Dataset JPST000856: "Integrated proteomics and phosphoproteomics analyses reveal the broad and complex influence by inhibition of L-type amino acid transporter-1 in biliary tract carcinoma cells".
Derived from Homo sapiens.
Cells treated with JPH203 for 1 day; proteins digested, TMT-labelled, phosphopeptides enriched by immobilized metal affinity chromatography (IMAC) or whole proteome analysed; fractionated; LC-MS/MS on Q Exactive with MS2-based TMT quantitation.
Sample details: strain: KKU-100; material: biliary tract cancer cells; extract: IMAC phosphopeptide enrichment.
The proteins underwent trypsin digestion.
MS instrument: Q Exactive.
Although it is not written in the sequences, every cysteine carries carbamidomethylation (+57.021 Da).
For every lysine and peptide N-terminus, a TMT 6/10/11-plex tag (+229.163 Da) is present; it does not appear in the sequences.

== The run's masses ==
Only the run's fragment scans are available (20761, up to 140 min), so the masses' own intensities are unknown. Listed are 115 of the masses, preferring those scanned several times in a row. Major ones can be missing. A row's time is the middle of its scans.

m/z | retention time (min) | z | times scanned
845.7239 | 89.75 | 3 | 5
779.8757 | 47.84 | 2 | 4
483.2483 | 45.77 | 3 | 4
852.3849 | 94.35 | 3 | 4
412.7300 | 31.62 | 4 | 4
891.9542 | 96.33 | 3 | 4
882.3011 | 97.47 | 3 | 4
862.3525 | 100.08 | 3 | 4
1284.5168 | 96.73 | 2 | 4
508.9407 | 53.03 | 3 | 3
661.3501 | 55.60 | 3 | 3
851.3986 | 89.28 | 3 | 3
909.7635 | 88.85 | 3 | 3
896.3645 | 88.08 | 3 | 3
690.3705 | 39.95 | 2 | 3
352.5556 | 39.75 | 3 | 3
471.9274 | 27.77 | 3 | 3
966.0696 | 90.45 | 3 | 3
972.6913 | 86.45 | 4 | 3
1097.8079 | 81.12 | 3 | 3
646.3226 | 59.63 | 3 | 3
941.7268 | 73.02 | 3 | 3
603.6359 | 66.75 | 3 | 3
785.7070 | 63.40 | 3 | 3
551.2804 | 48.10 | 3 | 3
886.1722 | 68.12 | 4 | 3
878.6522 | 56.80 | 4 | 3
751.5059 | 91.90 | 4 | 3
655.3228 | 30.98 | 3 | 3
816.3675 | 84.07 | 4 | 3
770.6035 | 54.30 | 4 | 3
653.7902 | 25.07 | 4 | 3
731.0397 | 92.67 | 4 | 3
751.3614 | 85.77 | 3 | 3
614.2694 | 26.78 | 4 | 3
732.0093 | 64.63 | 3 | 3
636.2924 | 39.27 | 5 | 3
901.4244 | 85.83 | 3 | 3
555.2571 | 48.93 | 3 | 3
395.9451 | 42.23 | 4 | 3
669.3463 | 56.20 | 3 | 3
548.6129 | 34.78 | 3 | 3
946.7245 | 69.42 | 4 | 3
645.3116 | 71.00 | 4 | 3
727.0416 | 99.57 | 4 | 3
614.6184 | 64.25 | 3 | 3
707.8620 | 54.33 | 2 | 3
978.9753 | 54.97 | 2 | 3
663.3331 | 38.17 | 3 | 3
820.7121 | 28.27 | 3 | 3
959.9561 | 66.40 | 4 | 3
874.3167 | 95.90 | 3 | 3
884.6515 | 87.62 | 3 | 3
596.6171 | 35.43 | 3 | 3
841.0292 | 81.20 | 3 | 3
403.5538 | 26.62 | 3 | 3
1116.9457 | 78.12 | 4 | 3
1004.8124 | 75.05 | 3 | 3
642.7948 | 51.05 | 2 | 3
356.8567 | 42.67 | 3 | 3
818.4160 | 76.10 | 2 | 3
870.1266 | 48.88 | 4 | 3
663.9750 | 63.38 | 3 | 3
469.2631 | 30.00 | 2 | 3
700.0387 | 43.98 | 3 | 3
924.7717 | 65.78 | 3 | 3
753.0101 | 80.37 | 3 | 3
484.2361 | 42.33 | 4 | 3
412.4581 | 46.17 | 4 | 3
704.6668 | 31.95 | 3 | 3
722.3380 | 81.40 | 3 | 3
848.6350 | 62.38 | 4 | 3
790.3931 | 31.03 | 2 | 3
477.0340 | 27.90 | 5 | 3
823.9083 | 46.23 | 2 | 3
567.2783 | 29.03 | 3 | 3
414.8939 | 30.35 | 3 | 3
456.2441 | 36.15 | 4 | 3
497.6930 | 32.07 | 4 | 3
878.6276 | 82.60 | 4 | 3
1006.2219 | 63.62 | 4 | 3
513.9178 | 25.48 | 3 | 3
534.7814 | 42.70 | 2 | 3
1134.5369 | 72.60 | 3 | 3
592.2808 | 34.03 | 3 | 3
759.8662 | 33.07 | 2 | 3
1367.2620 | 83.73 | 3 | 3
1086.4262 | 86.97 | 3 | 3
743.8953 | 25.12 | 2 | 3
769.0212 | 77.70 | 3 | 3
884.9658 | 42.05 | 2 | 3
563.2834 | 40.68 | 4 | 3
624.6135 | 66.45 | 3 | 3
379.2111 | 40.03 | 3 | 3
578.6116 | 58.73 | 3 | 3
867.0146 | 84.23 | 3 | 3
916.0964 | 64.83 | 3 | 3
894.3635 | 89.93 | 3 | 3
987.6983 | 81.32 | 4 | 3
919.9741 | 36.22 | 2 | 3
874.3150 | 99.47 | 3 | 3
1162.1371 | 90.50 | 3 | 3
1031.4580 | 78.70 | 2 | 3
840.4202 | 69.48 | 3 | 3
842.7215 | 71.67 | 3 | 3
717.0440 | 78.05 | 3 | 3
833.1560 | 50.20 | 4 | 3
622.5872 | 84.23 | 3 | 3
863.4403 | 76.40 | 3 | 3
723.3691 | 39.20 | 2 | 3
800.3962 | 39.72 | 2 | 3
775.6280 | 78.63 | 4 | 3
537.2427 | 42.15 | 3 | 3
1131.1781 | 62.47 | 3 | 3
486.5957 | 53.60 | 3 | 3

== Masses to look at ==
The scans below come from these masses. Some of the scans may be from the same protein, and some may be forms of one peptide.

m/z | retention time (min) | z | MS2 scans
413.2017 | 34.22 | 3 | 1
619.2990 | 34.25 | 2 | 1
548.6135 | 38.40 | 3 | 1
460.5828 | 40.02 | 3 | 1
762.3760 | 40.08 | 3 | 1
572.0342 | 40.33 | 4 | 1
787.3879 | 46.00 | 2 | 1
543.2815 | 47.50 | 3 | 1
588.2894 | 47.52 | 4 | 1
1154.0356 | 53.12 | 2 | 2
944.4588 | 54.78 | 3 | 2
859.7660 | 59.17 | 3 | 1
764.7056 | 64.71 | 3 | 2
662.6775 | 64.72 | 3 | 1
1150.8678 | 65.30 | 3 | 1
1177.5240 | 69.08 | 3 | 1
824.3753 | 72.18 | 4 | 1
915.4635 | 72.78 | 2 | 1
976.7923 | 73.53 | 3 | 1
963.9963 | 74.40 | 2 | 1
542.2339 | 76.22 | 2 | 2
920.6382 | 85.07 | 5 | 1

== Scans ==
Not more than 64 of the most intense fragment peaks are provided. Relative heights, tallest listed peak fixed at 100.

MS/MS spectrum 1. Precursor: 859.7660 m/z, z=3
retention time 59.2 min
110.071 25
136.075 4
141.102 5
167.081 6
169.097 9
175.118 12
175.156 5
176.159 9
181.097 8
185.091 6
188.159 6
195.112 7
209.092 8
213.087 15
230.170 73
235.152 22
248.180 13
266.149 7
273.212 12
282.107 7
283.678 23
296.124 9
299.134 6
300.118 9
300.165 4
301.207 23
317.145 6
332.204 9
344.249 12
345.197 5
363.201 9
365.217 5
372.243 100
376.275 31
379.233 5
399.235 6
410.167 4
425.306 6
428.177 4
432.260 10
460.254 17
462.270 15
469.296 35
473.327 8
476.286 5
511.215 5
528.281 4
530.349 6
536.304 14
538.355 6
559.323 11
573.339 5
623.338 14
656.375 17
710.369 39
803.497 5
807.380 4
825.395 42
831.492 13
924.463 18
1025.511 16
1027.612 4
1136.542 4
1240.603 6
Fragment annotation: 376.275 y(1), 536.304 y(2), 623.338 y(3), 710.369 y(4), 825.395 y(5), 924.463 y(6), 1025.511 y(7), 1240.603 y(9), 301.207 b(1), 372.243 b(2), 469.296 b(3), 831.492 b(7), 807.380 y(5)-H2O, 1136.542 y(8)-NH3, 1027.612 b(9)-H3PO4, 273.212 a(1), 344.249 a(2), 803.497 a(7), 141.102 internal-AP-CO, 169.097 internal-AP, 185.091 internal-PD-CO, 195.112 internal-PP, 213.087 internal-PD, 266.149 internal-APP, 282.107 internal-PDS-H2O, 299.134 internal-SQT-H2O, 300.118 internal-PDS, 317.145 internal-SQT, 363.201 internal-APPP, 379.233 internal-PPAL, 428.177 internal-PDSQ, 460.254 internal-PPPPA, 476.286 internal-PPPAL, 573.339 internal-PPPPAL, 230.170 whole tag
Proposed sequence: AAPPPPALT[Phospho]PDSQTVDSSCK
Probability: 90%

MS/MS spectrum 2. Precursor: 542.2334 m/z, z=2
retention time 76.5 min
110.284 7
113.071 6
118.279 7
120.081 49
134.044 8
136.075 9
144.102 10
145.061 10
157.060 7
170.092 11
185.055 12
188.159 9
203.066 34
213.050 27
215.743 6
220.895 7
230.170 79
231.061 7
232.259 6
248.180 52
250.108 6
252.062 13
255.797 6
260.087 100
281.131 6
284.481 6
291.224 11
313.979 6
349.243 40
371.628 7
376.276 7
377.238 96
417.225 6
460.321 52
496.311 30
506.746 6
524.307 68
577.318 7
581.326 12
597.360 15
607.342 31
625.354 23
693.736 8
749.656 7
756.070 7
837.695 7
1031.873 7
Fragment annotation: 134.044 y(1), 377.238 b(1), 524.307 b(2), 625.354 b(3), 203.066 y(2)-H3PO4, 260.087 y(3)-H3PO4, 607.342 b(3)-H2O, 349.243 a(1), 496.311 a(2), 597.360 a(3), 120.081 imm F, 230.170 whole tag
Proposed sequence: FFTTGS[Phospho]D
Probability: 80%
Alternative assignments: FFTT[Phospho]GSD, probability 15%
Positional isomers that this scan does not fully resolve.

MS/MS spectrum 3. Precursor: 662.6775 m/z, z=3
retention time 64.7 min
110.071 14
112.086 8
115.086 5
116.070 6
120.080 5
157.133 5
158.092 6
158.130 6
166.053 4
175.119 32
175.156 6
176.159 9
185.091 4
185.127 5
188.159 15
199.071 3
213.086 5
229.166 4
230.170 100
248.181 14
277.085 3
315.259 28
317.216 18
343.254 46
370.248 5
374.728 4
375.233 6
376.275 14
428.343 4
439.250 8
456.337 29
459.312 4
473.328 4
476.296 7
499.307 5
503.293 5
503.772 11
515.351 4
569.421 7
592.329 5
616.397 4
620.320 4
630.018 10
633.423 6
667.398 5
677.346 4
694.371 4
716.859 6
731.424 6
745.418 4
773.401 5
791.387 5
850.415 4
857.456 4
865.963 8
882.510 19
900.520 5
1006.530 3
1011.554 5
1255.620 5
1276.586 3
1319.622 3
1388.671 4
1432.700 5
Fragment annotation: 175.119 y(1), 633.423 y(3), 317.216 y(3)++, 374.728 y(4)++, 439.250 y(5)++, 1006.530 y(6), 503.772 y(6)++, 343.254 b(1), 456.337 b(2), 569.421 b(3), 158.092 y(1)-NH3, 515.351 y(2)-NH3, 616.397 y(3)-NH3, 731.424 y(4)-NH3, 1319.622 y(9)-H3PO4, 1432.700 y(10)-H3PO4, 716.859 y(10)-H3PO4++, 773.401 y(11)-H3PO4++, 882.510 b(6)-H3PO4, 1011.554 b(7)-H3PO4, 1255.620 b(9)-H3PO4, 315.259 a(1), 428.343 a(2), 630.018 prec-H3PO4+++, 459.312 internal-TK, 112.086 imm R-NH3, 230.170 whole tag
Proposed sequence: LLLS[Phospho]EDEEDTKR
Probability: 99%

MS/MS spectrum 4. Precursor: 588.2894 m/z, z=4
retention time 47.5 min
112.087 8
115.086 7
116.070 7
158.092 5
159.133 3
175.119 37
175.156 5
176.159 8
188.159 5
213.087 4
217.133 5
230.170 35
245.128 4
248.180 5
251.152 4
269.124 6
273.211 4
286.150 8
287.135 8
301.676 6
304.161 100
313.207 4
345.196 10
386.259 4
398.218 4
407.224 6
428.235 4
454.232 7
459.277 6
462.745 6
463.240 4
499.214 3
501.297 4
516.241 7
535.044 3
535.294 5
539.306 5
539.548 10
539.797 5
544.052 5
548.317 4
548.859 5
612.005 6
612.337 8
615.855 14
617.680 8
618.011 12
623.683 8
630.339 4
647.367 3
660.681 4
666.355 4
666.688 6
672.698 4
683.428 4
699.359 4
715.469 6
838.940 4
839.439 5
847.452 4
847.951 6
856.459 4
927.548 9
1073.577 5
Fragment annotation: 175.119 y(1), 304.161 y(2), 516.241 y(4), 615.855 y(8)++, 699.359 y(9)++, 345.196 b(1), 501.297 b(2), 251.152 b(2)++, 630.339 b(3), 158.092 y(1)-NH3, 286.150 y(2)-H2O, 287.135 y(2)-NH3, 499.214 y(4)-NH3, 428.235 b(5)-H3PO4++, 213.087 internal-PD, 217.133 internal-PF-CO, 245.128 internal-PF, 683.428 internal-LKPD, 715.469 internal-PFLK, 927.548 internal-PFLKPD, 112.087 imm R-NH3, 230.170 whole tag
Proposed sequence: DRES[Phospho]RS[Phospho]PFLKPDER
Probability: 99%

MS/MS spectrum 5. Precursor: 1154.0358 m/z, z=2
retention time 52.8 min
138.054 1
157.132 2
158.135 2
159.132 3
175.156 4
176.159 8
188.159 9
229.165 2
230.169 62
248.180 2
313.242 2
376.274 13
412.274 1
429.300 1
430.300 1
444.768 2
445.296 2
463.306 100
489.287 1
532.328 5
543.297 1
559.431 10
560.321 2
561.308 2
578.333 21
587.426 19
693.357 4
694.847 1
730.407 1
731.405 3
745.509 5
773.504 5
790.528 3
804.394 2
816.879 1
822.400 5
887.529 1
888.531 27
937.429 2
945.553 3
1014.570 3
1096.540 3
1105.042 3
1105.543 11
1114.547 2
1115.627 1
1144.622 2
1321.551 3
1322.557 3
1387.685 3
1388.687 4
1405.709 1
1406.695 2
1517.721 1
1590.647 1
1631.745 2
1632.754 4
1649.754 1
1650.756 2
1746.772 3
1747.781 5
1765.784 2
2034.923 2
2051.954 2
Fragment annotation: 376.274 y(1), 463.306 y(2), 578.333 y(3), 587.426 b(1), 445.296 y(2)-H2O, 560.321 y(3)-H2O, 561.308 y(3)-NH3, 1631.745 b(8)-H3PO4, 1746.772 b(9)-H3PO4, 559.431 a(1), 1105.042 prec-H3PO4++, 230.169 whole tag, 1632.754 b(8)-H3PO4 iso1, 1747.781 b(9)-H3PO4 iso1
Proposed sequence: KYDY[Phospho]YYNT[Phospho]DSK
Probability: 30%
Alternative assignments: KYDYYY[Phospho]NT[Phospho]DSK, probability 25%; KYDYY[Phospho]YNT[Phospho]DSK, probability 25%; KY[Phospho]DYYYNT[Phospho]DSK, probability 5%
Positional isomers that this scan does not fully resolve.

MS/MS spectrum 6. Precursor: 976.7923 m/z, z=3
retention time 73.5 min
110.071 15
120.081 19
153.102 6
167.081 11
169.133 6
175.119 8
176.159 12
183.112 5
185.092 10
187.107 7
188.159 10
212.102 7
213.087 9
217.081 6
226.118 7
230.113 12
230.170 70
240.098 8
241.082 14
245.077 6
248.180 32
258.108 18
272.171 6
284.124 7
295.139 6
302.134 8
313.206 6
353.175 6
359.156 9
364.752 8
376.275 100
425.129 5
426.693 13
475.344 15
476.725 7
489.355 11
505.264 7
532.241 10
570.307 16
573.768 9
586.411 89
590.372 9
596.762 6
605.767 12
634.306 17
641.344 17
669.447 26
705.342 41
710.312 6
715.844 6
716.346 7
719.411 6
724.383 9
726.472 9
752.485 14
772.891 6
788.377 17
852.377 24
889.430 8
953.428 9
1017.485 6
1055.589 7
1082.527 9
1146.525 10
Fragment annotation: 376.275 y(1), 489.355 y(2), 586.411 y(3), 505.264 b(2), 634.306 b(3), 705.342 b(4), 852.377 b(5), 953.428 b(6), 669.447 y(4)-H3PO4, 570.307 b(3)-CH4SO, 641.344 b(4)-CH4SO, 788.377 b(5)-CH4SO, 889.430 b(6)-CH4SO, 1017.485 b(7)-CH4SO, 1146.525 b(8)-CH4SO, 284.124 internal-VSD-H2O, 302.134 internal-VSD, 359.156 internal-TQE, 120.081 imm F, 230.170 whole tag
Proposed sequence: M[Oxidation]QEAM[Oxidation]TQEVSDVFSDTTT[Phospho]PIK
Probability: 75%

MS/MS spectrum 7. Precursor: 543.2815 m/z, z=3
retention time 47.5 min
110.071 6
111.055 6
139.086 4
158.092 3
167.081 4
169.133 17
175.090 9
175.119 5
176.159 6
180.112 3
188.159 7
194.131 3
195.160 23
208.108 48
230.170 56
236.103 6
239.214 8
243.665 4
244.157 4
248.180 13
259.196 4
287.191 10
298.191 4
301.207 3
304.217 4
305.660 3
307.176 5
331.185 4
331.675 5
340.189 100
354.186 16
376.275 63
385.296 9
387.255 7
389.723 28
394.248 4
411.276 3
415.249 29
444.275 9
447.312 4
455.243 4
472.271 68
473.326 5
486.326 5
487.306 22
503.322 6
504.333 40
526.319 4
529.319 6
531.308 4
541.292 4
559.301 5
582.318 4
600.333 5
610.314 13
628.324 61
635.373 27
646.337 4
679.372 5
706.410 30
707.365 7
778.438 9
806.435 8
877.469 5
Fragment annotation: 376.275 y(1), 504.333 y(2), 635.373 y(3), 706.410 y(4), 287.191 b(1), 415.249 b(2), 472.271 b(3), 559.301 b(4), 486.326 y(2)-H2O, 487.306 y(2)-NH3, 244.157 y(2)-NH3++, 455.243 b(3)-NH3, 541.292 b(4)-H2O, 628.324 b(5)-H3PO4, 259.196 a(1), 387.255 a(2), 444.275 a(3), 531.308 a(4), 230.170 whole tag
Proposed sequence: GQGSS[Phospho]PVAMQK
Probability: 99%

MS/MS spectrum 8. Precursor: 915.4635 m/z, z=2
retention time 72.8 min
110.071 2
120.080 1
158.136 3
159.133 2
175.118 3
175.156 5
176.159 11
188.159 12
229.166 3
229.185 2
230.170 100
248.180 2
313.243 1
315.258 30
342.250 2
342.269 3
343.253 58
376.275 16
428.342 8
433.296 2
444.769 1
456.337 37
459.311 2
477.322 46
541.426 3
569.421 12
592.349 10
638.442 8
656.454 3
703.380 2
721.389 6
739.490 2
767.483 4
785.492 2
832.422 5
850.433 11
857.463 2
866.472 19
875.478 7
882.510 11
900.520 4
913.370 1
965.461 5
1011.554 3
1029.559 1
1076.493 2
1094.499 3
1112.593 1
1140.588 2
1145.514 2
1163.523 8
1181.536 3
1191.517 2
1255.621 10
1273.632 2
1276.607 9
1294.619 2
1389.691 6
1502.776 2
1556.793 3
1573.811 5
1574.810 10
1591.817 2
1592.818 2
Relative to scan 3, this peptide measures about 156.10 Da lighter. Shared peaks include that scan's b(1), b(2) and b(3). Shifted by that mass: scan 3's y(3) to 477.322 (y(2) here), y(6) to 850.433 (y(5) here).
Fragment annotation: 376.275 y(1), 477.322 y(2), 592.349 y(3), 721.389 y(4), 850.433 y(5), 965.461 y(6), 1094.499 y(7), 343.253 b(1), 456.337 b(2), 569.421 b(3), 459.311 y(2)-H2O, 703.380 y(4)-H2O, 832.422 y(5)-H2O, 1076.493 y(7)-H2O, 1163.523 y(8)-H3PO4, 1276.607 y(9)-H3PO4, 1389.691 y(10)-H3PO4, 638.442 b(4)-H3PO4, 767.483 b(5)-H3PO4, 882.510 b(6)-H3PO4, 1011.554 b(7)-H3PO4, 1140.588 b(8)-H3PO4, 1255.621 b(9)-H3PO4, 315.258 a(1), 428.342 a(2), 541.426 a(3), 866.472 prec-H3PO4++, 230.170 whole tag
Proposed sequence: LLLS[Phospho]EDEEDTK
Probability: 99%

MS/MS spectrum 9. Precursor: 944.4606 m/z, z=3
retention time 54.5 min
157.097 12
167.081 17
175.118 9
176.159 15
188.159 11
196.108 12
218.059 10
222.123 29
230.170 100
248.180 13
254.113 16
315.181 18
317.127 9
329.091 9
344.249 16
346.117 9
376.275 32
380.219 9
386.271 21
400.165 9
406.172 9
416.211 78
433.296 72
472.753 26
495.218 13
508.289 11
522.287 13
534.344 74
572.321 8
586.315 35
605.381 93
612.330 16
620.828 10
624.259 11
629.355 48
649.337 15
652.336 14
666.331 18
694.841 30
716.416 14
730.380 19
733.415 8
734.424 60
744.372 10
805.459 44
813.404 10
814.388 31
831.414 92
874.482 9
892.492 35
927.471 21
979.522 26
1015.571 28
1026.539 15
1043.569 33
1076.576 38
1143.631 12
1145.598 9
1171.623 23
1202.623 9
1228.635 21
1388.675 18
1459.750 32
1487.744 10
Fragment annotation: 376.275 y(1), 433.296 y(2), 534.344 y(3), 605.381 y(4), 734.424 y(5), 805.459 y(6), 892.492 y(7), 979.522 y(8), 1076.576 y(9), 386.271 b(1), 629.355 b(3), 315.181 b(3)++, 831.414 b(5), 416.211 b(5)++, 472.753 b(6)++, 1043.569 b(7), 522.287 b(7)++, 1171.623 b(8), 586.315 b(8)++, 666.331 b(9)++, 1388.675 b(10), 694.841 b(10)++, 1487.744 b(11), 744.372 b(11)++, 716.416 y(5)-H2O, 874.482 y(7)-H2O, 1145.598 y(10)-H3PO4, 612.330 b(3)-NH3, 813.404 b(5)-H2O, 814.388 b(5)-NH3, 927.471 b(6)-NH3, 1026.539 b(7)-NH3, 1015.571 a(7), 1143.631 a(8), 1459.750 a(11), 157.097 internal-GV, 218.059 internal-CG, 317.127 internal-CGV, 346.117 internal-QCG, 230.170 whole tag
Proposed sequence: RQDSDLVQCGVTS[Phospho]PSSAEATGK
Probability: 95%

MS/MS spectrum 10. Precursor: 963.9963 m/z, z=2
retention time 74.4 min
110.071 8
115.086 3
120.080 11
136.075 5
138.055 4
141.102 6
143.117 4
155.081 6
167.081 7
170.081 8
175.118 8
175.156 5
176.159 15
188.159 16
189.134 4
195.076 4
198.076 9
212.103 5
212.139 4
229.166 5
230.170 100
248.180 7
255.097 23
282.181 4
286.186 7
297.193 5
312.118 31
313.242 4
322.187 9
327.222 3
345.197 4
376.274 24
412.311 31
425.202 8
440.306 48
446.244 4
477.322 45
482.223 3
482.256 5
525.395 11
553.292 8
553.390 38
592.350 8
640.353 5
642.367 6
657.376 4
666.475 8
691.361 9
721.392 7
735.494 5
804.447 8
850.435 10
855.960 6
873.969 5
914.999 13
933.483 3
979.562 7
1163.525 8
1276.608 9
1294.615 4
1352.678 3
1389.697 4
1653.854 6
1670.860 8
Compared with scan 8, this peptide measures about 97.07 Da heavier. Shared peaks include that scan's y(1), y(2), y(3), y(4) and y(5). Moved by the same mass: scan 8's b(2) to 553.390 (b(3) here), b(3) to 666.475 (b(4) here).
Fragment annotation: 376.274 y(1), 477.322 y(2), 592.350 y(3), 721.392 y(4), 850.435 y(5), 327.222 b(1), 440.306 b(2), 553.390 b(3), 666.475 b(4), 1163.525 y(8)-H3PO4, 1276.608 y(9)-H3PO4, 1389.697 y(10)-H3PO4, 735.494 b(5)-H3PO4, 979.562 b(7)-H3PO4, 1352.678 b(10)-H3PO4, 412.311 a(2), 525.395 a(3), 914.999 prec-H3PO4++, 230.170 whole tag
Proposed sequence: PLLLS[Phospho]EDEEDTK
Probability: 99%

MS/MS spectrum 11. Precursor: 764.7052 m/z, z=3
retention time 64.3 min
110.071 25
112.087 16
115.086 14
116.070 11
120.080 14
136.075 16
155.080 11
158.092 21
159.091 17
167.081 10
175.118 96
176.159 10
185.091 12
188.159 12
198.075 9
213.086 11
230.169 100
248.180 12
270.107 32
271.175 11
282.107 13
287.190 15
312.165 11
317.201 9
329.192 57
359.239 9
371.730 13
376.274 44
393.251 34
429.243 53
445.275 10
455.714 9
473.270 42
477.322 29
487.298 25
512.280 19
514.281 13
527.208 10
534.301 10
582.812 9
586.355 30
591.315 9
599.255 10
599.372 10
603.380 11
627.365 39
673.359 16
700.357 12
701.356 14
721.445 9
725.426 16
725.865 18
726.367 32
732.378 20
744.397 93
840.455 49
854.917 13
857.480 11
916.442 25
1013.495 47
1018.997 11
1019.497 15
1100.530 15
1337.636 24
Fragment annotation: 175.118 y(1), 359.239 y(3), 487.298 y(4), 673.359 y(6), 744.397 y(7), 916.442 y(9), 1013.495 y(10), 1100.530 y(11), 287.190 b(1), 473.270 b(2), 586.355 b(3), 371.730 b(4)++, 857.480 b(5), 429.243 b(5)++, 158.092 y(1)-NH3, 271.175 y(2)-NH3, 1337.636 y(14)-H3PO4, 725.426 b(4)-NH3, 840.455 b(5)-NH3, 512.280 b(7)-H3PO4++, 591.315 b(9)-H3PO4++, 725.865 b(12)-H3PO4++, 445.275 a(2), 155.080 internal-PG, 167.081 internal-SP-H2O, 185.091 internal-SP, 213.086 internal-DP, 270.107 internal-PGD, 527.208 internal-PGDAGE, 112.087 imm R-NH3, 159.091 imm W, 230.169 whole tag
Proposed sequence: GWLRDPS[Phospho]ASPGDAGEQAIR
Probability: 98%

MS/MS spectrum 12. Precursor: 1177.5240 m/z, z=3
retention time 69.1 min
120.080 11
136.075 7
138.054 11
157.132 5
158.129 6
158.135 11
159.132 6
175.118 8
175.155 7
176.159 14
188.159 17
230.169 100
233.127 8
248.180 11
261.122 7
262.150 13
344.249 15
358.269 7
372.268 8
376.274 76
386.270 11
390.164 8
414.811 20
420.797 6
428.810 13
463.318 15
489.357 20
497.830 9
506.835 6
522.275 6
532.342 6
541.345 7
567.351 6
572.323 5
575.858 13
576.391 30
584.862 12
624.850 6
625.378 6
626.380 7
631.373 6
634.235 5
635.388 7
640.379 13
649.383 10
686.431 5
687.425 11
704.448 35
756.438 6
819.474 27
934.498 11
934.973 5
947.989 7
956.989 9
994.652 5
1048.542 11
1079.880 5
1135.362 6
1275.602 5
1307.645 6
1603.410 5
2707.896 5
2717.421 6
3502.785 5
Fragment annotation: 376.274 y(1), 489.357 y(2), 576.391 y(3), 704.448 y(4), 819.474 y(5), 934.498 y(6), 1048.542 y(7), 386.270 b(1), 372.268 b(2)++, 428.810 b(3)++, 686.431 y(4)-H2O, 687.425 y(4)-NH3, 463.318 b(4)-H3PO4++, 506.835 b(5)-H3PO4++, 120.080 imm F, 136.075 imm Y, 230.169 whole tag
Proposed sequence: RKLS[Phospho]SSS[Phospho]EPY[Phospho]EEDEFNDDQSIK
Probability: 35%
Alternative assignments: RKLS[Phospho]SS[Phospho]S[Phospho]EPYEEDEFNDDQSIK, probability 30%; RKLS[Phospho]SS[Phospho]SEPY[Phospho]EEDEFNDDQSIK, probability 25%
Positional isomers that this scan does not fully resolve.

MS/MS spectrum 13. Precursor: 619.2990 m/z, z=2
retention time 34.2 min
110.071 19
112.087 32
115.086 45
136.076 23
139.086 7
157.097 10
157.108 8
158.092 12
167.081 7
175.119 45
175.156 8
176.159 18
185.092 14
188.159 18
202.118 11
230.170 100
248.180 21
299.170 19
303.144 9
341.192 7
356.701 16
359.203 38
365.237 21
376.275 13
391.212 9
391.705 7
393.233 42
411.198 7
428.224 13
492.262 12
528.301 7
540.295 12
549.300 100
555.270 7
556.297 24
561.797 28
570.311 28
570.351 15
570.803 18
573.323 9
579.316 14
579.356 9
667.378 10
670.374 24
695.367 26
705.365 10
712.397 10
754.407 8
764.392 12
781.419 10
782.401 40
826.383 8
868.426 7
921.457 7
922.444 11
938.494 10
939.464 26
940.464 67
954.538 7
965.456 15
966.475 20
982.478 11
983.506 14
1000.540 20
Fragment annotation: 175.119 y(1), 359.203 y(3), 393.233 b(1), 556.297 b(2), 712.397 b(3), 157.108 y(1)-H2O, 158.092 y(1)-NH3, 341.192 y(3)-H2O, 428.224 y(4)-H3PO4, 695.367 b(3)-NH3, 781.419 b(4)-H3PO4, 391.212 b(4)-H3PO4++, 365.237 a(1), 528.301 a(2), 570.311 prec-H3PO4++, 112.087 imm R-NH3, 136.076 imm Y, 230.170 whole tag
Proposed sequence: YYRS[Phospho]PSR
Probability: 95%

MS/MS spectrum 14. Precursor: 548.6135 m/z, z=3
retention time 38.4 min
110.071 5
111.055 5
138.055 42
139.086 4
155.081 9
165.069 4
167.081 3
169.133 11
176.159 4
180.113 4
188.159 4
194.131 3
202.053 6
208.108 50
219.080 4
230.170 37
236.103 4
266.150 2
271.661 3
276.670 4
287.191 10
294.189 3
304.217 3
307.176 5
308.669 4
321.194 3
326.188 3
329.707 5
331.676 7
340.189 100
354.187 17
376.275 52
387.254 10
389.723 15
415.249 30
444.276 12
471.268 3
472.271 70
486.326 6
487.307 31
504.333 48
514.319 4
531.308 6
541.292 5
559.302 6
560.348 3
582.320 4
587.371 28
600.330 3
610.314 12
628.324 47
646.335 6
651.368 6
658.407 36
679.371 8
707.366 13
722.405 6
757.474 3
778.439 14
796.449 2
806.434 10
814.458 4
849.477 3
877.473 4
Against scan 7, this peptide measures about 16.00 Da heavier. Recurring here: that scan's b(1), b(2), b(3), b(4), y(1) and y(2). Moved by the same mass: that scan's y(3) to 651.368, y(4) to 722.405.
Fragment annotation: 376.275 y(1), 504.333 y(2), 651.368 y(3), 326.188 y(3)++, 722.405 y(4), 287.191 b(1), 415.249 b(2), 472.271 b(3), 559.302 b(4), 486.326 y(2)-H2O, 487.307 y(2)-NH3, 587.371 y(3)-CH4SO, 294.189 y(3)-CH4SO++, 658.407 y(4)-CH4SO, 757.474 y(5)-CH4SO, 541.292 b(4)-H2O, 628.324 b(5)-H3PO4, 387.254 a(2), 444.276 a(3), 531.308 a(4), 230.170 whole tag
Proposed sequence: GQGSS[Phospho]PVAM[Oxidation]QK
Probability: 99%

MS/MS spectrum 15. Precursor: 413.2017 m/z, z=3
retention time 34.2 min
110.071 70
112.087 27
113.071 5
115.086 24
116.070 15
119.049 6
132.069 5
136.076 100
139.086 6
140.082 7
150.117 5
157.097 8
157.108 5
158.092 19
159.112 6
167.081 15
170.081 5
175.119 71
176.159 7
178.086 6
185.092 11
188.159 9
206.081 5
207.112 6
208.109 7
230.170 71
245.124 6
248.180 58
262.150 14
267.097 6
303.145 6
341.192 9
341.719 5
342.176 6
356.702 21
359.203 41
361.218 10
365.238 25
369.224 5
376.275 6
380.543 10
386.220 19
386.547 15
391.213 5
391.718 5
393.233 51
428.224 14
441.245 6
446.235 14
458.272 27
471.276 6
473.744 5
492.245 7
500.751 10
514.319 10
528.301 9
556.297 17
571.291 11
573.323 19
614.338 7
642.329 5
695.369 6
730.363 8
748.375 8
The same neutral mass as scan 13, in a different charge state and at about the same time. Recurring here: that scan's b(1), b(2), y(1) and y(3).
Fragment annotation: 175.119 y(1), 262.150 y(2), 359.203 y(3), 393.233 b(1), 556.297 b(2), 356.702 b(3)++, 157.108 y(1)-H2O, 158.092 y(1)-NH3, 245.124 y(2)-NH3, 341.192 y(3)-H2O, 342.176 y(3)-NH3, 428.224 y(4)-H3PO4, 695.369 b(3)-NH3, 391.213 b(4)-H3PO4++, 365.238 a(1), 528.301 a(2), 380.543 prec-H3PO4+++, 157.097 internal-PS-CO, 167.081 internal-PS-H2O, 185.092 internal-PS, 112.087 imm R-NH3, 136.076 imm Y, 230.170 whole tag
Proposed sequence: YYRS[Phospho]PSR
Probability: 99%

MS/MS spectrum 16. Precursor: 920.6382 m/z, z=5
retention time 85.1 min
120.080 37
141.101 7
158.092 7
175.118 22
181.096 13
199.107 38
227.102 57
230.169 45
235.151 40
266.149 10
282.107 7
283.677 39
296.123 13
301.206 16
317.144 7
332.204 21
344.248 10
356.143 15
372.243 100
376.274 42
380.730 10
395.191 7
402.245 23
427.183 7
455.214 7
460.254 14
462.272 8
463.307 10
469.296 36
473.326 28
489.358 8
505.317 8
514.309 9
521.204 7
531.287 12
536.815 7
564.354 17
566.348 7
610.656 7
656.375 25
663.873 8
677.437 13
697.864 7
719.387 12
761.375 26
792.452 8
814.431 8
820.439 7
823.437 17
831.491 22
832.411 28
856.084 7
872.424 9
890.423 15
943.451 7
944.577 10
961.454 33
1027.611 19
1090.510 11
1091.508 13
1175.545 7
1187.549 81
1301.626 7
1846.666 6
Fragment annotation: 175.118 y(1), 402.245 y(4), 531.287 y(5), 266.149 y(5)++, 761.375 y(7), 832.411 y(8), 961.454 y(9), 1187.549 y(11), 301.206 b(1), 372.243 b(2), 469.296 b(3), 566.348 b(4), 831.491 b(7), 944.577 b(8), 158.092 y(1)-NH3, 943.451 y(9)-H2O, 1027.611 b(9)-H3PO4, 344.248 a(2), 199.107 internal-PE-CO, 227.102 internal-PE, 317.144 internal-SQT, 356.143 internal-PEE, 427.183 internal-PEEA, 460.254 internal-PPPPA, 120.080 imm F, 230.169 whole tag
Proposed sequence: AAPPPPALT[Phospho]PDSQTVDSSCKT[Phospho]PEVSFLPEEATEEAGVR
Probability: 25%
Alternative assignments: AAPPPPALT[Phospho]PDSQTVDSSCKTPEVS[Phospho]FLPEEATEEAGVR, probability 20%; AAPPPPALT[Phospho]PDSQTVDS[Phospho]SCKTPEVSFLPEEATEEAGVR, probability 10%; AAPPPPALT[Phospho]PDSQTVDSS[Phospho]CKTPEVSFLPEEATEEAGVR, probability 10%
Positional isomers that this scan does not fully resolve.

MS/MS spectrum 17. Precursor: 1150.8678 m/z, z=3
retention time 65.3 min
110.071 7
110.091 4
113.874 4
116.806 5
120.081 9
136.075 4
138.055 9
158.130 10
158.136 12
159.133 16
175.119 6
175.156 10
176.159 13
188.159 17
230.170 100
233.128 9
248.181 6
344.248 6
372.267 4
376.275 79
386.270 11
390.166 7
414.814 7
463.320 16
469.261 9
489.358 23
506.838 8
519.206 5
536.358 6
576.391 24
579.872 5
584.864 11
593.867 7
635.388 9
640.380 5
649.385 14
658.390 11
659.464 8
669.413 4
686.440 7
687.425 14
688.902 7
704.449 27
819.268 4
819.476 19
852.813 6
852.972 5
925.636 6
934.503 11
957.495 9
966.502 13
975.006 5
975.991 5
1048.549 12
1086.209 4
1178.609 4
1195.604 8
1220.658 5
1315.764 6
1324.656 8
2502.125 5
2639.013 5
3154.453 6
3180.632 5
Fragment annotation: 376.275 y(1), 489.358 y(2), 576.391 y(3), 704.449 y(4), 819.476 y(5), 934.503 y(6), 1048.549 y(7), 1195.604 y(8), 1324.656 y(9), 386.270 b(1), 372.267 b(2)++, 686.440 y(4)-H2O, 687.425 y(4)-NH3, 925.636 b(4)-H3PO4, 463.320 b(4)-H3PO4++, 506.838 b(5)-H3PO4++, 593.867 b(7)-H3PO4++, 1315.764 b(8)-H3PO4, 658.390 b(8)-H3PO4++, 120.081 imm F, 136.075 imm Y, 230.170 whole tag
Proposed sequence: RKLS[Phospho]SSSEPY[Phospho]EEDEFNDDQSIK
Probability: 98%

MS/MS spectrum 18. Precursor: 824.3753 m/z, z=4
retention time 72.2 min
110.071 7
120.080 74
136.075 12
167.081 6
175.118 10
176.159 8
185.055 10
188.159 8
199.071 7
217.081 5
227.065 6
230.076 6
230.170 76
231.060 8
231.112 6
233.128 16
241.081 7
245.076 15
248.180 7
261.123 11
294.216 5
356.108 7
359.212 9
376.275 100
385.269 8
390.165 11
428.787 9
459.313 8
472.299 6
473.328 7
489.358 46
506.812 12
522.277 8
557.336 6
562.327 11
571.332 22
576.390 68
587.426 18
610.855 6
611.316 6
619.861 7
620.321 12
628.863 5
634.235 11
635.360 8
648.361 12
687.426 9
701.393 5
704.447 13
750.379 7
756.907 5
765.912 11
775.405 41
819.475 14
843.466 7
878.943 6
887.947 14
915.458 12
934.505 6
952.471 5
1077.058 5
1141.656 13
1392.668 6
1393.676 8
Compared with scan 17, this peptide measures about 156.11 Da lighter. The peaks in common include scan 17's y(1), y(2), y(3), y(4), y(5) and y(6). Shifted by that mass, divided by the ion's charge: that scan's b(2)++ to 294.216 (b(1)++ here).
Fragment annotation: 376.275 y(1), 489.358 y(2), 576.390 y(3), 704.447 y(4), 819.475 y(5), 934.505 y(6), 587.426 b(1), 294.216 b(1)++, 687.426 y(4)-NH3, 385.269 b(3)-H3PO4++, 428.787 b(4)-H3PO4++, 472.299 b(5)-H3PO4++, 620.321 b(7)-H3PO4++, 750.379 b(9)-H3PO4++, 217.081 internal-ED-CO, 227.065 internal-ED-H2O, 230.076 internal-ND, 231.060 internal-DD, 233.128 internal-PY-CO, 245.076 internal-ED, 261.123 internal-PY, 390.165 internal-EPY, 634.235 internal-PYEED, 120.080 imm F, 136.075 imm Y, 230.170 whole tag
Proposed sequence: KLS[Phospho]SSS[Phospho]EPYEEDEFNDDQSIK
Probability: 65%
Alternative assignments: KLS[Phospho]SSSEPY[Phospho]EEDEFNDDQSIK, probability 10%; KLS[Phospho]SS[Phospho]SEPYEEDEFNDDQSIK, probability 5%; KLSS[Phospho]SS[Phospho]EPYEEDEFNDDQSIK, probability 5%
Positional isomers that this scan does not fully resolve.

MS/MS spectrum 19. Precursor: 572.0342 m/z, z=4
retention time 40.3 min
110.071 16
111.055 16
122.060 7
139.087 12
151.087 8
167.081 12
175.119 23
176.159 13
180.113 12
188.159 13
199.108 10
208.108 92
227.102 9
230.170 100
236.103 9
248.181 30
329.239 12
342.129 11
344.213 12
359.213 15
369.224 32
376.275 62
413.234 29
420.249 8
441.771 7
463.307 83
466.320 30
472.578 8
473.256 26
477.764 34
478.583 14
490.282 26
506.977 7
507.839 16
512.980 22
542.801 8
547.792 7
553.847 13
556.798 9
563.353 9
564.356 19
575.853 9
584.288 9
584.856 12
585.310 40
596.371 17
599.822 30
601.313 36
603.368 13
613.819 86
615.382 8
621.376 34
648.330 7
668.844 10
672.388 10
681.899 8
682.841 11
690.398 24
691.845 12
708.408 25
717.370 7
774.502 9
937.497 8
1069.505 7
Fragment annotation: 376.275 y(1), 463.307 y(2), 564.356 y(3), 621.376 y(4), 708.408 y(5), 329.239 b(1), 420.249 b(5)++, 477.764 b(6)++, 556.798 b(8)++, 585.310 b(9)++, 613.819 b(10)++, 603.368 y(4)-H2O, 690.398 y(5)-H2O, 596.371 b(3)-NH3, 937.497 b(6)-NH3, 547.792 b(8)-H2O++, 648.330 b(11)-H2O++, 691.845 b(12)-H3PO4++, 342.129 internal-PED, 230.170 whole tag
Proposed sequence: VQRPEDASGGSS[Phospho]PSGTSK
Probability: 55%
Alternative assignments: VQRPEDASGGS[Phospho]SPSGTSK, probability 45%
Positional isomers that this scan does not fully resolve.

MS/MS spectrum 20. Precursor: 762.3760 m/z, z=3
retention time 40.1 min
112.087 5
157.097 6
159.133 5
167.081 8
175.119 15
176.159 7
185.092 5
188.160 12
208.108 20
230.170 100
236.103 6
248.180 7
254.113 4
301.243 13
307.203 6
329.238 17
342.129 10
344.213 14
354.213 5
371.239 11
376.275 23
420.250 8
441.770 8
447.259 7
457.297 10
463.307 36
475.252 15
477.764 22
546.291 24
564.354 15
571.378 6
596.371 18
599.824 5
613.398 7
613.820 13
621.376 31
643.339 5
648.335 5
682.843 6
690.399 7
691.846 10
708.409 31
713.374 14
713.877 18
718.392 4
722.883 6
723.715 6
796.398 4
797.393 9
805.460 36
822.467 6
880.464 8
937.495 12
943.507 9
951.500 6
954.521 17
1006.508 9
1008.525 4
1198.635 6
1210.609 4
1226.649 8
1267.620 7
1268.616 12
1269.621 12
Fragment annotation: 376.275 y(1), 463.307 y(2), 564.354 y(3), 621.376 y(4), 708.409 y(5), 805.460 y(6), 329.238 b(1), 457.297 b(2), 613.398 b(3), 307.203 b(3)++, 420.250 b(5)++, 954.521 b(6), 477.764 b(6)++, 613.820 b(10)++, 690.399 y(5)-H2O, 596.371 b(3)-NH3, 822.467 b(5)-NH3, 937.495 b(6)-NH3, 1008.525 b(7)-NH3, 648.335 b(11)-H2O++, 691.846 b(12)-H3PO4++, 301.243 a(1), 157.097 internal-PS-CO, 167.081 internal-PS-H2O, 185.092 internal-PS, 342.129 internal-PED, 112.087 imm R-NH3, 230.170 whole tag
Proposed sequence: VQRPEDASGGSS[Phospho]PSGTSK
Probability: 55%
Alternative assignments: VQRPEDASGGS[Phospho]SPSGTSK, probability 40%
Positional isomers that this scan does not fully resolve.

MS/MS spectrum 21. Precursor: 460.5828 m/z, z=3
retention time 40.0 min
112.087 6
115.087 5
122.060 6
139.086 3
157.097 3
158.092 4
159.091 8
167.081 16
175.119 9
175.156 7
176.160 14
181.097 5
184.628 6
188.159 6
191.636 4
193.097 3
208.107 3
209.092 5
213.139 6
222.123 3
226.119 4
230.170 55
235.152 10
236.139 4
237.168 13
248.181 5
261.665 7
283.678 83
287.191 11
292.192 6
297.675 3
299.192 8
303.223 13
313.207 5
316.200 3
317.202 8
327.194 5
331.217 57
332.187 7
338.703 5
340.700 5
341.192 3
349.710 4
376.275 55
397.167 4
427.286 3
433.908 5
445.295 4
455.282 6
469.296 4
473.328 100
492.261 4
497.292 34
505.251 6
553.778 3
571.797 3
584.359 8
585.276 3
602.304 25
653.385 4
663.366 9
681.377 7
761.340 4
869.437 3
Fragment annotation: 376.275 y(1), 473.328 y(2), 237.168 y(2)++, 317.202 b(1), 653.385 b(5), 230.170 whole tag
Proposed sequence: SPAPASS[Phospho]PK
Probability: 70%
Alternative assignments: SPAPAS[Phospho]SPK, probability 25%
Positional isomers that this scan does not fully resolve.

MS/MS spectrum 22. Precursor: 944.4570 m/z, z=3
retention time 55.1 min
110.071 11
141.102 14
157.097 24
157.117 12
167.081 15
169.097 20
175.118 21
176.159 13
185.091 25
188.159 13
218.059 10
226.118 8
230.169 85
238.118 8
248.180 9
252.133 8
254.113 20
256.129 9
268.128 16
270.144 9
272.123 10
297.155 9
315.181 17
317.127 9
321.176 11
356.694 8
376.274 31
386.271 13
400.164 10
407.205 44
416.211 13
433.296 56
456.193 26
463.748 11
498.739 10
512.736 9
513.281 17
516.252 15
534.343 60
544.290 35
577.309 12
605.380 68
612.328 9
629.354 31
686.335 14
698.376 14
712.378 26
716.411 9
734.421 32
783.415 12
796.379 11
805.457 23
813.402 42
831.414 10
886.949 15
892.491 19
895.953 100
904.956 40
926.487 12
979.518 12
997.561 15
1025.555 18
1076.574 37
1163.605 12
The same precursor as scan 9. A modification may sit on another residue here, which would move the fragments between the two sites. The peaks in common include that scan's y(2), y(3), y(4), y(5), y(6), y(7), y(8) and y(9).
Fragment annotation: 376.274 y(1), 433.296 y(2), 534.343 y(3), 605.380 y(4), 734.421 y(5), 805.457 y(6), 892.491 y(7), 979.518 y(8), 1076.574 y(9), 1163.605 y(10), 386.271 b(1), 629.354 b(3), 315.181 b(3)++, 456.193 b(5)++, 512.736 b(6)++, 716.411 y(5)-H2O, 612.328 b(3)-NH3, 698.376 b(4)-H3PO4, 813.402 b(5)-H3PO4, 407.205 b(5)-H3PO4++, 926.487 b(6)-H3PO4, 463.748 b(6)-H3PO4++, 1025.555 b(7)-H3PO4, 513.281 b(7)-H3PO4++, 577.309 b(8)-H3PO4++, 157.097 internal-GV, 167.081 internal-SP-H2O, 185.091 internal-SP, 218.059 internal-CG, 254.113 internal-SPS-H2O, 272.123 internal-SPS, 317.127 internal-CGV, 230.169 whole tag
Proposed sequence: RQDS[Phospho]DLVQCGVTSPSSAEATGK
Probability: 99%

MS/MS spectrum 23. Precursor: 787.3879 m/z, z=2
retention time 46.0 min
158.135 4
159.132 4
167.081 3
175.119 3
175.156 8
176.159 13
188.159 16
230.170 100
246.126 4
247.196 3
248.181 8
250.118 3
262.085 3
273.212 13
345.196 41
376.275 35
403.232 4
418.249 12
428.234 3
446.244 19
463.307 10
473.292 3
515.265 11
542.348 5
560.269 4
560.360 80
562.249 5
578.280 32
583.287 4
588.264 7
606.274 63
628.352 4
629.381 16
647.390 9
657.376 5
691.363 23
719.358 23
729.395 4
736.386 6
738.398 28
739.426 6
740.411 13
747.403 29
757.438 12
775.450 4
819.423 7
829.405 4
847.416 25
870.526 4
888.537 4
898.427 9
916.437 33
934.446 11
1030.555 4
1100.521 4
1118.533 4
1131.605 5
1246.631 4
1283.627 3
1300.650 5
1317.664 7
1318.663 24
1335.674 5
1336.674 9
Fragment annotation: 376.275 y(1), 463.307 y(2), 560.360 y(3), 345.196 b(1), 446.244 b(2), 606.274 b(3), 719.358 b(4), 847.416 b(5), 542.348 y(3)-H2O, 629.381 y(4)-H3PO4, 757.438 y(5)-H3PO4, 870.526 y(6)-H3PO4, 1030.555 y(7)-H3PO4, 1131.605 y(8)-H3PO4, 428.234 b(2)-H2O, 588.264 b(3)-H2O, 829.405 b(5)-H2O, 916.437 b(6)-H3PO4, 1100.521 b(8)-H3PO4, 418.249 a(2), 578.280 a(3), 691.363 a(4), 819.423 a(5), 738.398 prec-H3PO4++, 262.085 internal-TC, 230.170 whole tag
Proposed sequence: DTCIQS[Phospho]PSK
Probability: 99%

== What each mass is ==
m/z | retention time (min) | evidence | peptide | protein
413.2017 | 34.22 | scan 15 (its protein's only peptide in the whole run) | YYRS[Phospho]PSR | RSRP1 (rests on one peptide)
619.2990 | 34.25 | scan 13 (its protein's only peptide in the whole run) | YYRS[Phospho]PSR | RSRP1 (rests on one peptide)
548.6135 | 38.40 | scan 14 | GQGSS[Phospho]PVAM[Oxidation]QK | VCL
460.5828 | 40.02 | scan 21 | SPAPASS[Phospho]PK (site uncertain) | SCAF1
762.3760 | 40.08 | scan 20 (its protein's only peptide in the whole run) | VQRPEDASGGSS[Phospho]PSGTSK (site uncertain) | EVL (rests on one peptide)
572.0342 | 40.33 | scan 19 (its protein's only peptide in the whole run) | VQRPEDASGGSS[Phospho]PSGTSK (site uncertain) | EVL (rests on one peptide)
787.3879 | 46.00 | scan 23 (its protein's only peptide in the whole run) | DTCIQS[Phospho]PSK | CENPC (rests on one peptide)
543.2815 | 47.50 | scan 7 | GQGSS[Phospho]PVAMQK | VCL
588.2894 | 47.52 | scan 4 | DRES[Phospho]RS[Phospho]PFLKPDER | SCAF1
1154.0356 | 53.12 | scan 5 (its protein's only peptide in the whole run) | KYDY[Phospho]YYNT[Phospho]DSK (site uncertain) | IQGAP2 (rests on one peptide)
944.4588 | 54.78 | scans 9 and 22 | RQDS[Phospho]DLVQCGVTSPSSAEATGK | CBX8
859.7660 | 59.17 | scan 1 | AAPPPPALT[Phospho]PDSQTVDSSCK | SCAF1
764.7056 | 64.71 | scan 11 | GWLRDPS[Phospho]ASPGDAGEQAIR | VCL
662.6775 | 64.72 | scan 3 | LLLS[Phospho]EDEEDTKR | EIF3CL (or a close relative)
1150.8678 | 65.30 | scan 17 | RKLS[Phospho]SSSEPY[Phospho]EEDEFNDDQSIK | SMARCAD1
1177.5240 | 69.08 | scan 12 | RKLS[Phospho]SSS[Phospho]EPY[Phospho]EEDEFNDDQSIK (site uncertain) | SMARCAD1
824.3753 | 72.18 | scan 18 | KLS[Phospho]SSS[Phospho]EPYEEDEFNDDQSIK (site uncertain) | SMARCAD1
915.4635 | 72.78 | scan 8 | LLLS[Phospho]EDEEDTK | EIF3CL (or a close relative)
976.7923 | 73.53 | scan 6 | M[Oxidation]QEAM[Oxidation]TQEVSDVFSDTTT[Phospho]PIK (uncertain) | VCL, if the peptide is right
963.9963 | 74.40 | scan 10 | PLLLS[Phospho]EDEEDTK | EIF3CL (or a close relative)
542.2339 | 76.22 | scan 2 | FFTTGS[Phospho]D (site uncertain) | EIF3CL (or a close relative)
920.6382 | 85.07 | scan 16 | AAPPPPALT[Phospho]PDSQTVDSSCKT[Phospho]PEVSFLPEEATEEAGVR (only a guess) | SCAF1, if the peptide is right

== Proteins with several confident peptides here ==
- Scans 1, 4 and 21: 3 peptides of Splicing factor, arginine/serine-rich 19 (SCAF1, Q9H7N4). These scans cover residues 719-727, 869-882 and 981-1000 of its 1312 residues. Scan 16 may belong here too.
- Scans 2, 3, 8 and 10: 4 peptides of Eukaryotic translation initiation factor 3 subunit C-like protein (EIF3CL, B5ME19). These scans cover residues 4-10 and 35-47 of its 914 residues. Each could also come from a close relative.
- Scans 7, 11 and 14: 2 peptides of Vinculin (VCL, P18206). These scans cover residues 282-300 and 342-352 of its 1134 residues. Scan 6 may belong here too.
- Scans 12, 17 and 18: 2 peptides of SWI/SNF-related matrix-associated actin-dependent regulator of chromatin subfamily A containing DEAD/H box 1 (SMARCAD1, Q9H4L7). These scans cover residues 208-229 of its 1026 residues.